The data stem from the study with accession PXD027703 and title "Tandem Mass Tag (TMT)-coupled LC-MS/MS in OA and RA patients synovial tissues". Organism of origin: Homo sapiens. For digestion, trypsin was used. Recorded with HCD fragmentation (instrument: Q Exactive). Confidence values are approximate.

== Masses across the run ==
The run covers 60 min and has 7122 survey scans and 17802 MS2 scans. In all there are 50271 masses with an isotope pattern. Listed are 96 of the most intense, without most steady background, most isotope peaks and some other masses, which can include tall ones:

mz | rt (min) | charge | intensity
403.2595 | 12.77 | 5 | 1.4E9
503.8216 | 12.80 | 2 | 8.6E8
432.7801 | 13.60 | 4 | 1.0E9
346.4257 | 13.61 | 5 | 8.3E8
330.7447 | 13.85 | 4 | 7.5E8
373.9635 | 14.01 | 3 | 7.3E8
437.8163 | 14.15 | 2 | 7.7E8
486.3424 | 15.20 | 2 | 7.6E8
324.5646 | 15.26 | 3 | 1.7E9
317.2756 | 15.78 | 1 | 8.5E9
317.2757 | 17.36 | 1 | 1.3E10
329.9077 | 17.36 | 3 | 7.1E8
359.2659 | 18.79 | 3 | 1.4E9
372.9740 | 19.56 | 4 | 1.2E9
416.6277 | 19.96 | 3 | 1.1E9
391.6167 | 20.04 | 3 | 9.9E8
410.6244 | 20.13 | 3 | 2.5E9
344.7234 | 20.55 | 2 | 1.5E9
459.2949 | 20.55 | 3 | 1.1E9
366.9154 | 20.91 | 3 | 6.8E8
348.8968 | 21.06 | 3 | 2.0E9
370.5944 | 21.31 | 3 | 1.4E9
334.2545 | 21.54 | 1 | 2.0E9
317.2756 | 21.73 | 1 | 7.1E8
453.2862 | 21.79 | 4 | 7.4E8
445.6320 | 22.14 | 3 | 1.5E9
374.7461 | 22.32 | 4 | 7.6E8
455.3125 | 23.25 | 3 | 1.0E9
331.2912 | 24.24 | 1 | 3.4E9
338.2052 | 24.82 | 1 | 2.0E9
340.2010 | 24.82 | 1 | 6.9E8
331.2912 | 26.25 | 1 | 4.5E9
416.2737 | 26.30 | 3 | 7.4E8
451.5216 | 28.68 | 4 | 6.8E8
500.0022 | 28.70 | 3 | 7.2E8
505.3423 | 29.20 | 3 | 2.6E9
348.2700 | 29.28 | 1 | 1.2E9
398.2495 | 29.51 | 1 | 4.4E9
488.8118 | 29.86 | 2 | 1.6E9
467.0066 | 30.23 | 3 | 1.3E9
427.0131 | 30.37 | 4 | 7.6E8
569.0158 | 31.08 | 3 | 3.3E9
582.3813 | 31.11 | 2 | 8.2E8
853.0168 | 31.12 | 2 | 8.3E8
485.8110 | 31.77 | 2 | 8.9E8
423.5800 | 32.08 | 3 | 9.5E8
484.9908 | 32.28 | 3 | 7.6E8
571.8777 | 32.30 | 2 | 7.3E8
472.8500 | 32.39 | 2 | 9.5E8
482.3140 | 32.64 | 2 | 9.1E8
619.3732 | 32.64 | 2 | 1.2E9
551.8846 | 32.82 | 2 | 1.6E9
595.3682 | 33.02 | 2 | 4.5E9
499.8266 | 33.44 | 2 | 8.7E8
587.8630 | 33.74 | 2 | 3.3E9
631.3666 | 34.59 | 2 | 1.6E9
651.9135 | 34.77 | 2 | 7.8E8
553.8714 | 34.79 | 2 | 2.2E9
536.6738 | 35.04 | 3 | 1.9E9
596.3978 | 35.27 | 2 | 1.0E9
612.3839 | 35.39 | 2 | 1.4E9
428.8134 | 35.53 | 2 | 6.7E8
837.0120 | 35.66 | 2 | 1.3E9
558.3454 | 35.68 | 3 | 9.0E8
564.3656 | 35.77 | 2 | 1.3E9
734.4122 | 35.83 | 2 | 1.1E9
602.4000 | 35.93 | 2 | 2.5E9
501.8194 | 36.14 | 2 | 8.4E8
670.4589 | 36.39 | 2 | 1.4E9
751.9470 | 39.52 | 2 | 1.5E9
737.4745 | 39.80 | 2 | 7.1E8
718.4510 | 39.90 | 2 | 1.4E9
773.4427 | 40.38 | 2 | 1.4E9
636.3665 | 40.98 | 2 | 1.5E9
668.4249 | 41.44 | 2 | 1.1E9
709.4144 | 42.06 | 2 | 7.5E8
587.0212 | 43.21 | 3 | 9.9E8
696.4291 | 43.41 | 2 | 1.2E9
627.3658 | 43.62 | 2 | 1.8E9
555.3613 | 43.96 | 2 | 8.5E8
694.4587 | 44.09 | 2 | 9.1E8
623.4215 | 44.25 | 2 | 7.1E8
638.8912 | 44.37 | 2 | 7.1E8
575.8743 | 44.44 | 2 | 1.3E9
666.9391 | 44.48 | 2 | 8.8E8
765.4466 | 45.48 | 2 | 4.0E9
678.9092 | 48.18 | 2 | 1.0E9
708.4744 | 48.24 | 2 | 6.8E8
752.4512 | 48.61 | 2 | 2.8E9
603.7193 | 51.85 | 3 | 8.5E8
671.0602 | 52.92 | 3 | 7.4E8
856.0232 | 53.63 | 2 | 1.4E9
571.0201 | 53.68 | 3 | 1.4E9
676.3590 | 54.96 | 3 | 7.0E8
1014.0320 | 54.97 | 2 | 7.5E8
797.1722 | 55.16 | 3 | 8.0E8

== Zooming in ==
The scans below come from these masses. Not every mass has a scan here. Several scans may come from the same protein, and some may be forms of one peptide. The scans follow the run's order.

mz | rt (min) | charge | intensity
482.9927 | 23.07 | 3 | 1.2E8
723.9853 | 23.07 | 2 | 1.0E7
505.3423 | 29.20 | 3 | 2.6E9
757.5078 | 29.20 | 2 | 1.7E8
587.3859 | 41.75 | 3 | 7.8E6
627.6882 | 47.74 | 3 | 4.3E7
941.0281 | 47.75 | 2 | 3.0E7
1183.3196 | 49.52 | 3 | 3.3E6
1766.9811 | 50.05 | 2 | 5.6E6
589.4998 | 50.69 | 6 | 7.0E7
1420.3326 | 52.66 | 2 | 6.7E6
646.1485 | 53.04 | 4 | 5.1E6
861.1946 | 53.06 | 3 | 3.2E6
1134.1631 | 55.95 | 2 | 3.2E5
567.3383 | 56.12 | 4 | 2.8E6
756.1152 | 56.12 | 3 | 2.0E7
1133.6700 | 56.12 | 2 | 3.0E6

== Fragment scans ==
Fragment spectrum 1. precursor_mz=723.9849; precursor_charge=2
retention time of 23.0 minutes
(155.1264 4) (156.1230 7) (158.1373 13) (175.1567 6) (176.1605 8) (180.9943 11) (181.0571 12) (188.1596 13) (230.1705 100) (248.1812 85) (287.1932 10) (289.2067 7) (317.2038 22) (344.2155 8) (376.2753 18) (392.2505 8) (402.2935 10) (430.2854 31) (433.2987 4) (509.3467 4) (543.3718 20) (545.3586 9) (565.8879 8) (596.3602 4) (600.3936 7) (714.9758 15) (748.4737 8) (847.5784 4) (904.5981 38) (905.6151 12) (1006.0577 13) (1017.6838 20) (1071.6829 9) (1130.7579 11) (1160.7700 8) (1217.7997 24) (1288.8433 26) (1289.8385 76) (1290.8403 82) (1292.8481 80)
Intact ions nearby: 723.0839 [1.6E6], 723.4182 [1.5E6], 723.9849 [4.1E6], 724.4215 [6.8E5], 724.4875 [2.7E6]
ID: (tmt)-SILGNK(tmt)K(tmt)
P(correct): 0.98
Lower-ranked matches: -
Fragment assignments: y1 +K(tmt) = 376.28 | y3 +NK(tmt) = 847.58 | y4 +G = 904.60 | y5 +L = 1017.68 | y5 2+ = 509.35 | y6 +I = 1130.76 | y6 2+ = 565.89 | b1 +(tmt)-S = 317.20 | b2 +I = 430.29 | b3 +L = 543.37 | b4 +G = 600.39 | b6 +NK(tmt) = 1071.68 | a1 = 289.21 | a2 = 402.29 | p-H2O 2+ = 714.98 | whole tag = 230.17

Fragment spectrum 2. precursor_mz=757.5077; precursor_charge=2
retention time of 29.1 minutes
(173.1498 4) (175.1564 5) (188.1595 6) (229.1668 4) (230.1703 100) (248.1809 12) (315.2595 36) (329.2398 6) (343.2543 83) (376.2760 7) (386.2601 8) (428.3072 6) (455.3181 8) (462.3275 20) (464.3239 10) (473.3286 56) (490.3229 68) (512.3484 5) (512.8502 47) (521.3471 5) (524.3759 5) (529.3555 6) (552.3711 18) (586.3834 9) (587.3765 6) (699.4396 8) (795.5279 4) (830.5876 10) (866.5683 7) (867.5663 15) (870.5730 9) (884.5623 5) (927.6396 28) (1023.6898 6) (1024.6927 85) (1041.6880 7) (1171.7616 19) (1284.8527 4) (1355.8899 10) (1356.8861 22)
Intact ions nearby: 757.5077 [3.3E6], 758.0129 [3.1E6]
ID: (tmt)-LFPPK(tmt)PK(tmt)
P(correct): 0.70
Lower-ranked matches: (tmt)-IFPPK(tmt)PK(tmt) (prob. 0.25)
Fragment assignments for the leading candidate: y1 +K(tmt) = 376.28 | y2 +P = 473.33 | y3 +K(tmt) = 830.59 | y4 +P = 927.64 | y4 2+ = 464.32 | y5 +P = 1024.69 | y5 2+ = 512.85 | y6 +F = 1171.76 | y6 2+ = 586.38 | b1 +(tmt)-L = 343.25 | b2 +F = 490.32 | b3 +P = 587.38 | b5 +PK(tmt) = 1041.69 | b5 2+ = 521.35 | y2-H2O = 455.32 | a1 = 315.26 | a2 = 462.33 | PPK(tmt) internal = 552.37 | FPPK(tmt) internal = 699.44 | whole tag = 230.17

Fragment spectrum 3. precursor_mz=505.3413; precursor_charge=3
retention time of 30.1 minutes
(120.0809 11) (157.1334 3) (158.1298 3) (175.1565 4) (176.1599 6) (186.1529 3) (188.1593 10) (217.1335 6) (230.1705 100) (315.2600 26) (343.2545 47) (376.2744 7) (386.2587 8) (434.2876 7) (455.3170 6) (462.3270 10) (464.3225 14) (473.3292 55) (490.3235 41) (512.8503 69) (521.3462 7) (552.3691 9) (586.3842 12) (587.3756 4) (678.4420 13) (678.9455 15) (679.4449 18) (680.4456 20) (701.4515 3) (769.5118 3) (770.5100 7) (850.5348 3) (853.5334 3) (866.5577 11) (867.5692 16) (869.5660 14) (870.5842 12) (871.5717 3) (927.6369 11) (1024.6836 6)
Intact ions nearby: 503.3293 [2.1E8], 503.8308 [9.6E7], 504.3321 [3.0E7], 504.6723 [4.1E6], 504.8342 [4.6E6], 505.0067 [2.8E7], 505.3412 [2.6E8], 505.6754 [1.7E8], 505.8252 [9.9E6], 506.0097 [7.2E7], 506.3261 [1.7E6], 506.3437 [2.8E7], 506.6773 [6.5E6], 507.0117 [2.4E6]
ID: (tmt)-LFPPK(tmt)PK(tmt)
P(correct): 0.70
Lower-ranked matches: (tmt)-IFPPK(tmt)PK(tmt) (prob. 0.25)
Fragment assignments for the leading candidate: y1 +K(tmt) = 376.27 | y2 +P = 473.33 | y4 +PK(tmt) = 927.64 | y4 2+ = 464.32 | y5 +P = 1024.68 | y5 2+ = 512.85 | y6 2+ +F = 586.38 | b1 +(tmt)-L = 343.25 | b2 +F = 490.32 | b3 +P = 587.38 | b5 2+ +PK(tmt) = 521.35 | y2-H2O = 455.32 | a1 = 315.26 | a2 = 462.33 | PPK(tmt) internal = 552.37 | immonium F = 120.08 | whole tag = 230.17

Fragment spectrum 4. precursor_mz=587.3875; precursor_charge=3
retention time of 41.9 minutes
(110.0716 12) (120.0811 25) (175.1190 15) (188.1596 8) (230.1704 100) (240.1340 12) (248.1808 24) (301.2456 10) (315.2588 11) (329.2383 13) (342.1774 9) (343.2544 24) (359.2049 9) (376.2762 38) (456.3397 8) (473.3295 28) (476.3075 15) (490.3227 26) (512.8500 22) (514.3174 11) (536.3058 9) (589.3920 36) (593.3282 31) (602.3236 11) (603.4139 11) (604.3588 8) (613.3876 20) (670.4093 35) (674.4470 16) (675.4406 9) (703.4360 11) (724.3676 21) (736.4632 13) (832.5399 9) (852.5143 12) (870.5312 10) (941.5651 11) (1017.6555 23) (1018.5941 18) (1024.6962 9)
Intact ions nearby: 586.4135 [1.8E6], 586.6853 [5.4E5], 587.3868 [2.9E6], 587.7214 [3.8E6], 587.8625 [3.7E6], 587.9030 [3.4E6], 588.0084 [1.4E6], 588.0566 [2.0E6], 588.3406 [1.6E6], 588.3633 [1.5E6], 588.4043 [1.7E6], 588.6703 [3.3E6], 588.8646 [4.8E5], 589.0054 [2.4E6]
ID: (tmt)-VFLFPPK(tmt)PK(tmt)
P(correct): 0.70
Lower-ranked matches: (tmt)-VFIFPPK(tmt)PK(tmt) (prob. 0.25)
Fragment assignments for the leading candidate: y1 +K(tmt) = 376.28 | y2 +P = 473.33 | y5 +PPK(tmt) = 1024.70 | y5 2+ = 512.85 | b1 +(tmt)-V = 329.24 | b2 +F = 476.31 | b3 +L = 589.39 | b4 +F = 736.46 | a1 = 301.25 | immonium F = 120.08 | whole tag = 230.17

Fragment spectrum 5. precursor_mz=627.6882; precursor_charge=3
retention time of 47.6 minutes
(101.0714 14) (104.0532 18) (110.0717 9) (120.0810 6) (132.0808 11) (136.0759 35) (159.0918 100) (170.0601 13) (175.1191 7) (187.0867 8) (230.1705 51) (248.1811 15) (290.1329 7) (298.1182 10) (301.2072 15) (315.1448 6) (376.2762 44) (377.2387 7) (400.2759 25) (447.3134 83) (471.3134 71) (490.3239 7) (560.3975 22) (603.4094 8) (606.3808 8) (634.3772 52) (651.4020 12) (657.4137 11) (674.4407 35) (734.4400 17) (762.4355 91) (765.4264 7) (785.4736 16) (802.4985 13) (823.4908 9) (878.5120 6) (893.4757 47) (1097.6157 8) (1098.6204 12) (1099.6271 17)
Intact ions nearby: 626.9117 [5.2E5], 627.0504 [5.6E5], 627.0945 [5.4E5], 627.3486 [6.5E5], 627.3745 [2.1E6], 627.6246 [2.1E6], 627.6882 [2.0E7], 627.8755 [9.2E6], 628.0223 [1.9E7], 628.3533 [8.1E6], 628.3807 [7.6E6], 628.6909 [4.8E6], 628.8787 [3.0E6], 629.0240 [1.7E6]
ID: (tmt)-AVAYQMWQNLAK(tmt)
P(correct): 0.99
Lower-ranked matches: -
Fragment assignments: y1 +K(tmt) = 376.28 | y2 +A = 447.31 | y3 +L = 560.40 | y4 +N = 674.44 | y5 +Q = 802.50 | b1 +(tmt)-A = 301.21 | b2 +V = 400.28 | b3 +A = 471.31 | b4 +Y = 634.38 | b5 +Q = 762.44 | b6 +M = 893.48 | y4-NH3 = 657.41 | y5-NH3 = 785.47 | a4 = 606.38 | a5 = 734.44 | WQ internal = 315.14 | immonium Q = 101.07 | immonium M = 104.05 | immonium Y = 136.08 | immonium W = 159.09 | whole tag = 230.17
Apparently also in the isolation window: (tmt)-FLLYGLSGR [z=2] - y1 = 175.12 | b2 = 490.32 | b3 = 603.41 | y7 = 765.43 | b5 = 823.49 | y8 = 878.51

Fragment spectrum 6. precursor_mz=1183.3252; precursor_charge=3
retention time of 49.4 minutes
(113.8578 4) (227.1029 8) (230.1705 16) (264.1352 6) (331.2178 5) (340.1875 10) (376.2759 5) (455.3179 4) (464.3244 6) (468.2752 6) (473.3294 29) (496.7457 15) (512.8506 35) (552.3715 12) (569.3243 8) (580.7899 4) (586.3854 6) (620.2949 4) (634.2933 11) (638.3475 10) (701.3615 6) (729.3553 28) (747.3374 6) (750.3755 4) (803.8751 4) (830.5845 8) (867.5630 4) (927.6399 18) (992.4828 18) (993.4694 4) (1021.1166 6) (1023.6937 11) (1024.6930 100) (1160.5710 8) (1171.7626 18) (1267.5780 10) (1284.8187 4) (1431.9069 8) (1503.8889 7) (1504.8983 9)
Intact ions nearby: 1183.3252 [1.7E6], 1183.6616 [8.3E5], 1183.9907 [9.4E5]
ID: (tmt)-THTC(cam)PP(ox)C(cam)PAPELLGGPSVFLFPPK(tmt)PK(tmt)
P(correct): 0.25
Lower-ranked matches: (tmt)-THTC(cam)P(ox)PC(cam)PAPELLGGPSVFLFPPK(tmt)PK(tmt) (prob. 0.25); (tmt)-THTC(cam)PPC(cam)P(ox)APELLGGPSVFLFPPK(tmt)PK(tmt) (prob. 0.25); something unlisted (prob. 0.25)
Fragment assignments for the leading candidate: y1 +K(tmt) = 376.28 | y2 +P = 473.33 | y3 +K(tmt) = 830.58 | y4 +P = 927.64 | y4 2+ = 464.32 | y5 +P = 1024.69 | y5 2+ = 512.85 | y6 +F = 1171.76 | y6 2+ = 586.39 | y8 +FL = 1431.91 | b1 +(tmt)-T = 331.22 | b2 +H = 468.28 | b3 +T = 569.32 | b4 +C(cam) = 729.36 | b9 = 1267.58 | b9 2+ = 634.29 | b11 2+ +PE = 747.34 | b12 2+ +L = 803.88 | y2-H2O = 455.32 | a4 = 701.36 | PE internal = 227.10 | PEL internal = 340.19 | PPK(tmt) internal = 552.37 | whole tag = 230.17

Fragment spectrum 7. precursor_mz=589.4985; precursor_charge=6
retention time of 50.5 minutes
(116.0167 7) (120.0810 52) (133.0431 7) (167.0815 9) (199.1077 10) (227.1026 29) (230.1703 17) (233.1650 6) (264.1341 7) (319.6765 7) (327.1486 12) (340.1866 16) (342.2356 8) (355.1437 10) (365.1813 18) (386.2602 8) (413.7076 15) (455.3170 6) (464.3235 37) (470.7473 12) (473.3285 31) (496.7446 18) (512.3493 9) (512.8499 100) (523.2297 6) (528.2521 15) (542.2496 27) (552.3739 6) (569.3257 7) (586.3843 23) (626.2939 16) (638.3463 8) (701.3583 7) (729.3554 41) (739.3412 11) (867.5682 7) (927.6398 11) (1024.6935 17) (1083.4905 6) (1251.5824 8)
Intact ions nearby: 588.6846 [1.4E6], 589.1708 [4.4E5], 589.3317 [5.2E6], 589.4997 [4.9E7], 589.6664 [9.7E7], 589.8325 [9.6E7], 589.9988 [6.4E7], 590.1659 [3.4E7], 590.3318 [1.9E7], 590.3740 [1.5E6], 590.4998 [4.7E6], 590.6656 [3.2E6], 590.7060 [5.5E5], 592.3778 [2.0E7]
ID: (tmt)-THTC(cam)PPC(cam)PAPELLGGPSVFLFPPK(tmt)PK(tmt)
P(correct): 0.90
Lower-ranked matches: -
Fragment assignments: y2 +PK(tmt) = 473.33 | y4 +PK(tmt) = 927.64 | y4 2+ = 464.32 | y5 +P = 1024.69 | y5 2+ = 512.85 | y5 3+ = 342.24 | y6 2+ +F = 586.38 | b3 +(tmt)-THT = 569.33 | b4 +C(cam) = 729.36 | b4 2+ = 365.18 | b5 2+ +P = 413.71 | b7 +PC(cam) = 1083.49 | b7 2+ = 542.25 | b9 +PA = 1251.58 | b9 2+ = 626.29 | b11 2+ +PE = 739.34 | y2-H2O = 455.32 | a4 = 701.36 | PE-CO internal = 199.11 | PE internal = 227.10 | PEL internal = 340.19 | C(cam)PP internal = 355.14 | PPC(cam)PA internal = 523.23 | PPK(tmt) internal = 552.37 | immonium F = 120.08 | immonium C(cam) = 133.04 | whole tag = 230.17

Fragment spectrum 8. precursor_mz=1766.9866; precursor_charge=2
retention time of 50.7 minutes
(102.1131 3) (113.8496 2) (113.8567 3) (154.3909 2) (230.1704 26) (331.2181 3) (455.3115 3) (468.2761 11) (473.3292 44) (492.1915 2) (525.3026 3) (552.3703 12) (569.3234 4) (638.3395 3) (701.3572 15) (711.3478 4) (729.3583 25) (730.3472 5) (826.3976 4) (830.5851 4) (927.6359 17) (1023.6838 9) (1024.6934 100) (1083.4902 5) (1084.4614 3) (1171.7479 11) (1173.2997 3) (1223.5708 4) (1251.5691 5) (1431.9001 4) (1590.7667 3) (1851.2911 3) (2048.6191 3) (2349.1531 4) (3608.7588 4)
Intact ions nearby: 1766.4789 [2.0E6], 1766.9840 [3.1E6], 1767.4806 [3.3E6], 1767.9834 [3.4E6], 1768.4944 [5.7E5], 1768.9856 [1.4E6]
ID: (tmt)-THTC(cam)PPC(cam)PAPELLGGPSVFLFPPK(tmt)PK(tmt) picked at isotope +1
P(correct): 0.99
Lower-ranked matches: -
Fragment assignments: y2 +PK(tmt) = 473.33 | y3 +K(tmt) = 830.59 | y4 +P = 927.64 | y5 +P = 1024.69 | y6 +F = 1171.75 | y8 +FL = 1431.90 | b1 +(tmt)-T = 331.22 | b2 +H = 468.28 | b3 +T = 569.32 | b4 +C(cam) = 729.36 | b5 +P = 826.40 | b7 +PC(cam) = 1083.49 | b9 +PA = 1251.57 | b12 +PEL = 1590.77 | b4-H2O = 711.35 | a4 = 701.36 | PPK(tmt) internal = 552.37 | whole tag = 230.17

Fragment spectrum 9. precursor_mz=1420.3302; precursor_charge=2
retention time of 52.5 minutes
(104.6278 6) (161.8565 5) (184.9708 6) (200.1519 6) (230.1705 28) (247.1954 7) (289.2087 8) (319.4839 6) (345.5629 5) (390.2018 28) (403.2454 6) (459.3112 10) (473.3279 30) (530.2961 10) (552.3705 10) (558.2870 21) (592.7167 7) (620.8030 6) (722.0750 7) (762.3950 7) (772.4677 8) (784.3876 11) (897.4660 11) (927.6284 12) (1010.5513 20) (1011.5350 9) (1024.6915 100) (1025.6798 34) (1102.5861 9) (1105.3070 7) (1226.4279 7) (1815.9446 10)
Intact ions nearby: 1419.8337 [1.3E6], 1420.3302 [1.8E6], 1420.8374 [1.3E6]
ID: (tmt)-C(cam)PAPELLGGPSVFLFPPK(tmt)PK(tmt) picked at isotope +1
P(correct): 0.90
Lower-ranked matches: -
Fragment assignments: y2 +PK(tmt) = 473.33 | y4 +PK(tmt) = 927.63 | y5 +P = 1024.69 | b1 +(tmt)-C(cam) = 390.20 | b3 +PA = 558.29 | b5 +PE = 784.39 | b6 +L = 897.47 | b7 +L = 1010.55 | a3 = 530.30 | PPK(tmt) internal = 552.37 | whole tag = 230.17

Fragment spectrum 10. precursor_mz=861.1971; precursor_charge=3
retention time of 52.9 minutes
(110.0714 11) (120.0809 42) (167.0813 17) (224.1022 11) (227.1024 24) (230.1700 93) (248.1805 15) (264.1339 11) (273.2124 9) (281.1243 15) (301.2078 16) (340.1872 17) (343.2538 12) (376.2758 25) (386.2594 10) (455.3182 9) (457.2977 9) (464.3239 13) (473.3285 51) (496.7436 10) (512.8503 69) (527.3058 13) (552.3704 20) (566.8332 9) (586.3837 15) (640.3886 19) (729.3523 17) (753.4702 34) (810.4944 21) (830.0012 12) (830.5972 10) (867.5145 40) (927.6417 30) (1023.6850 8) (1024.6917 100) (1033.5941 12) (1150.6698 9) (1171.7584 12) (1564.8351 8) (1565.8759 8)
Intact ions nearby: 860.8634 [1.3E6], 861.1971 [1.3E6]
Relative to scan 7, this peptide measures about 950.38 Da lighter. Shared peaks include that scan's y2, y4, y4 2+, y5, y5 2+ and y6 2+. Shifted by that mass: that scan's b9 to 301.21 (b1 here).
ID: (tmt)-APELLGGPSVFLFPPK(tmt)PK(tmt)
P(correct): 0.99
Lower-ranked matches: -
Fragment assignments: y1 +K(tmt) = 376.28 | y2 +P = 473.33 | y4 +PK(tmt) = 927.64 | y4 2+ = 464.32 | y5 +P = 1024.69 | y5 2+ = 512.85 | y6 +F = 1171.76 | y6 2+ = 586.38 | b1 +(tmt)-A = 301.21 | b3 +PE = 527.31 | b4 +L = 640.39 | b5 +L = 753.47 | b6 +G = 810.49 | b7 +G = 867.51 | b10 +PSV = 1150.67 | y2-H2O = 455.32 | b9-H2O = 1033.59 | a1 = 273.21 | PE internal = 227.10 | PEL internal = 340.19 | PPK(tmt) internal = 552.37 | immonium F = 120.08 | whole tag = 230.17

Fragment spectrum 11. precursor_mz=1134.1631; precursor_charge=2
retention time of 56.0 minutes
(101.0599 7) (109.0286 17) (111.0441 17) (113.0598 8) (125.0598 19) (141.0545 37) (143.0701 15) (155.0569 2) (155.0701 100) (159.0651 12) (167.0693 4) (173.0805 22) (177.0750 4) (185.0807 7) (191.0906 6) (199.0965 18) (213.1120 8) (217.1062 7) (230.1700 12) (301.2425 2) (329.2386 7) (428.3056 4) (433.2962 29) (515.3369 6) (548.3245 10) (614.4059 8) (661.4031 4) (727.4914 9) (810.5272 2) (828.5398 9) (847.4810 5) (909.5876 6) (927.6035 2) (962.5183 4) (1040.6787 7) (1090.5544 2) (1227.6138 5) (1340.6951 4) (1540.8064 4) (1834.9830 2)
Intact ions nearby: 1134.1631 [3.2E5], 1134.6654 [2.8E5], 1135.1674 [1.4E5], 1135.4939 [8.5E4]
ID: (tmt)-VVSVLTVLHQDWLN(deam)GK(tmt)
P(correct): 0.99
Lower-ranked matches: -
Fragment assignments: y2 +GK(tmt) = 433.30 | y3 +N(deam) = 548.32 | y4 +L = 661.40 | y5 +W = 847.48 | y6 +D = 962.52 | y7 +Q = 1090.55 | y8 +H = 1227.61 | y9 +L = 1340.70 | y11 +TV = 1540.81 | b1 +(tmt)-V = 329.24 | b2 +V = 428.31 | b3 +S = 515.34 | b4 +V = 614.41 | b5 +L = 727.49 | b6 +T = 828.54 | b7 +V = 927.60 | b8 +L = 1040.68 | b6-H2O = 810.53 | b7-H2O = 909.59 | a1 = 301.24 | whole tag = 230.17

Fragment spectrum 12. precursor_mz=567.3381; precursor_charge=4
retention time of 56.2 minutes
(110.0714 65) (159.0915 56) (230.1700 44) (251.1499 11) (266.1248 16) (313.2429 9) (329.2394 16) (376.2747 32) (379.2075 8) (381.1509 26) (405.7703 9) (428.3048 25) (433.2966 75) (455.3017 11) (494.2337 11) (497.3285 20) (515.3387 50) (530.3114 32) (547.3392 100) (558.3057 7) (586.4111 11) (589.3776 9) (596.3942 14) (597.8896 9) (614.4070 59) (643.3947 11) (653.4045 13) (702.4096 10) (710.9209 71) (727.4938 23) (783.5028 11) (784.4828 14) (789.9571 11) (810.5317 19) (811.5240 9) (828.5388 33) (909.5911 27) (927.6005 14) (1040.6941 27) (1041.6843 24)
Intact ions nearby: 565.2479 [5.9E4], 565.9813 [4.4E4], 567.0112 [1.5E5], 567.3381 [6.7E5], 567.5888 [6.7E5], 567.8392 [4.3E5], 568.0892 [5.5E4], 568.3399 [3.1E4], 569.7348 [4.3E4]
Relative to scan 11, the neutral mass is about 0.99 Da lighter. The peaks in common include that scan's b2, b3, b4, b5, b6, b7, b8 and y2. Shifted by that mass: scan 11's y3 to 547.34.
ID: (tmt)-VVSVLTVLHQDWLNGK(tmt)
P(correct): 0.99
Lower-ranked matches: -
Fragment assignments: y1 +K(tmt) = 376.27 | y2 +G = 433.30 | y3 +N = 547.34 | b1 +(tmt)-V = 329.24 | b2 +V = 428.30 | b3 +S = 515.34 | b4 +V = 614.41 | b5 +L = 727.49 | b6 +T = 828.54 | b7 +V = 927.60 | b8 +L = 1040.69 | b9 2+ +H = 589.38 | b10 2+ +Q = 653.40 | b11 2+ +D = 710.92 | y3-NH3 = 530.31 | y4-NH3 = 643.39 | b3-H2O = 497.33 | b4-H2O = 596.39 | b6-H2O = 810.53 | b7-H2O = 909.59 | b11-NH3 2+ = 702.41 | a4 = 586.41 | LH internal = 251.15 | HQ internal = 266.12 | LHQ internal = 379.21 | HQD internal = 381.15 | LHQD internal = 494.23 | immonium H = 110.07 | immonium W = 159.09 | whole tag = 230.17

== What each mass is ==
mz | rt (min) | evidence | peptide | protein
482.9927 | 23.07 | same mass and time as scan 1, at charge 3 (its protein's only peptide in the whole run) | (tmt)-SILGNK(tmt)K(tmt) | ZNF132 (rests on one peptide)
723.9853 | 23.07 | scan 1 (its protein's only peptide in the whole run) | (tmt)-SILGNK(tmt)K(tmt) | ZNF132 (rests on one peptide)
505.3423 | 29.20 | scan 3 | (tmt)-LFPPK(tmt)PK(tmt) (I or L uncertain) | Immunoglobulin gamma-1 heavy chain (P0DOX5) (or a close relative)
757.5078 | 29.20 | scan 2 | (tmt)-LFPPK(tmt)PK(tmt) (I or L uncertain) | Immunoglobulin gamma-1 heavy chain (P0DOX5) (or a close relative)
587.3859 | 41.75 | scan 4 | (tmt)-VFLFPPK(tmt)PK(tmt) (I or L uncertain) | Immunoglobulin gamma-1 heavy chain (P0DOX5) (or a close relative)
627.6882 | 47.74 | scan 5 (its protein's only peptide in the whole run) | (tmt)-AVAYQMWQNLAK(tmt) | MZB1 (rests on one peptide)
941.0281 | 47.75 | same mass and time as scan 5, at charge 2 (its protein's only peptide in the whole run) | (tmt)-AVAYQMWQNLAK(tmt) | MZB1 (rests on one peptide)
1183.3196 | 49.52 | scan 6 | (tmt)-THTC(cam)PP(ox)C(cam)PAPELLGGPSVFLFPPK(tmt)PK(tmt) (only a guess) | Immunoglobulin gamma-1 heavy chain (P0DOX5) (or a close relative), if the peptide is right
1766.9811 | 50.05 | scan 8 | (tmt)-THTC(cam)PPC(cam)PAPELLGGPSVFLFPPK(tmt)PK(tmt) picked at isotope +1 | Immunoglobulin gamma-1 heavy chain (P0DOX5) (or a close relative)
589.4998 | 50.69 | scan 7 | (tmt)-THTC(cam)PPC(cam)PAPELLGGPSVFLFPPK(tmt)PK(tmt) | Immunoglobulin gamma-1 heavy chain (P0DOX5) (or a close relative)
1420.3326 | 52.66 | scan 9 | (tmt)-C(cam)PAPELLGGPSVFLFPPK(tmt)PK(tmt) picked at isotope +1 | Immunoglobulin gamma-1 heavy chain (P0DOX5) (or a close relative)
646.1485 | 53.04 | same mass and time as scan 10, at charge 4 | (tmt)-APELLGGPSVFLFPPK(tmt)PK(tmt) | Immunoglobulin gamma-1 heavy chain (P0DOX5) (or a close relative)
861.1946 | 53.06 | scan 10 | (tmt)-APELLGGPSVFLFPPK(tmt)PK(tmt) | Immunoglobulin gamma-1 heavy chain (P0DOX5) (or a close relative)
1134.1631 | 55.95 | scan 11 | (tmt)-VVSVLTVLHQDWLN(deam)GK(tmt) | Immunoglobulin gamma-1 heavy chain (P0DOX5) (or a close relative)
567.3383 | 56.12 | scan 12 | (tmt)-VVSVLTVLHQDWLNGK(tmt) | Immunoglobulin gamma-1 heavy chain (P0DOX5) (or a close relative)
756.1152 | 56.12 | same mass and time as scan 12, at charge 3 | (tmt)-VVSVLTVLHQDWLNGK(tmt) | Immunoglobulin gamma-1 heavy chain (P0DOX5) (or a close relative)
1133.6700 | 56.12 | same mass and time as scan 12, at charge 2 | (tmt)-VVSVLTVLHQDWLNGK(tmt) | Immunoglobulin gamma-1 heavy chain (P0DOX5) (or a close relative)

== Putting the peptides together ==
- Scans 2, 3, 4, 7, 8, 9, 10, 11 and 12: 6 peptides of Immunoglobulin gamma-1 heavy chain (P0DOX5). These scans cover residues 225-250 and 304-319 of its 449 residues. Each could also come from a close relative. Scan 6 may belong here too.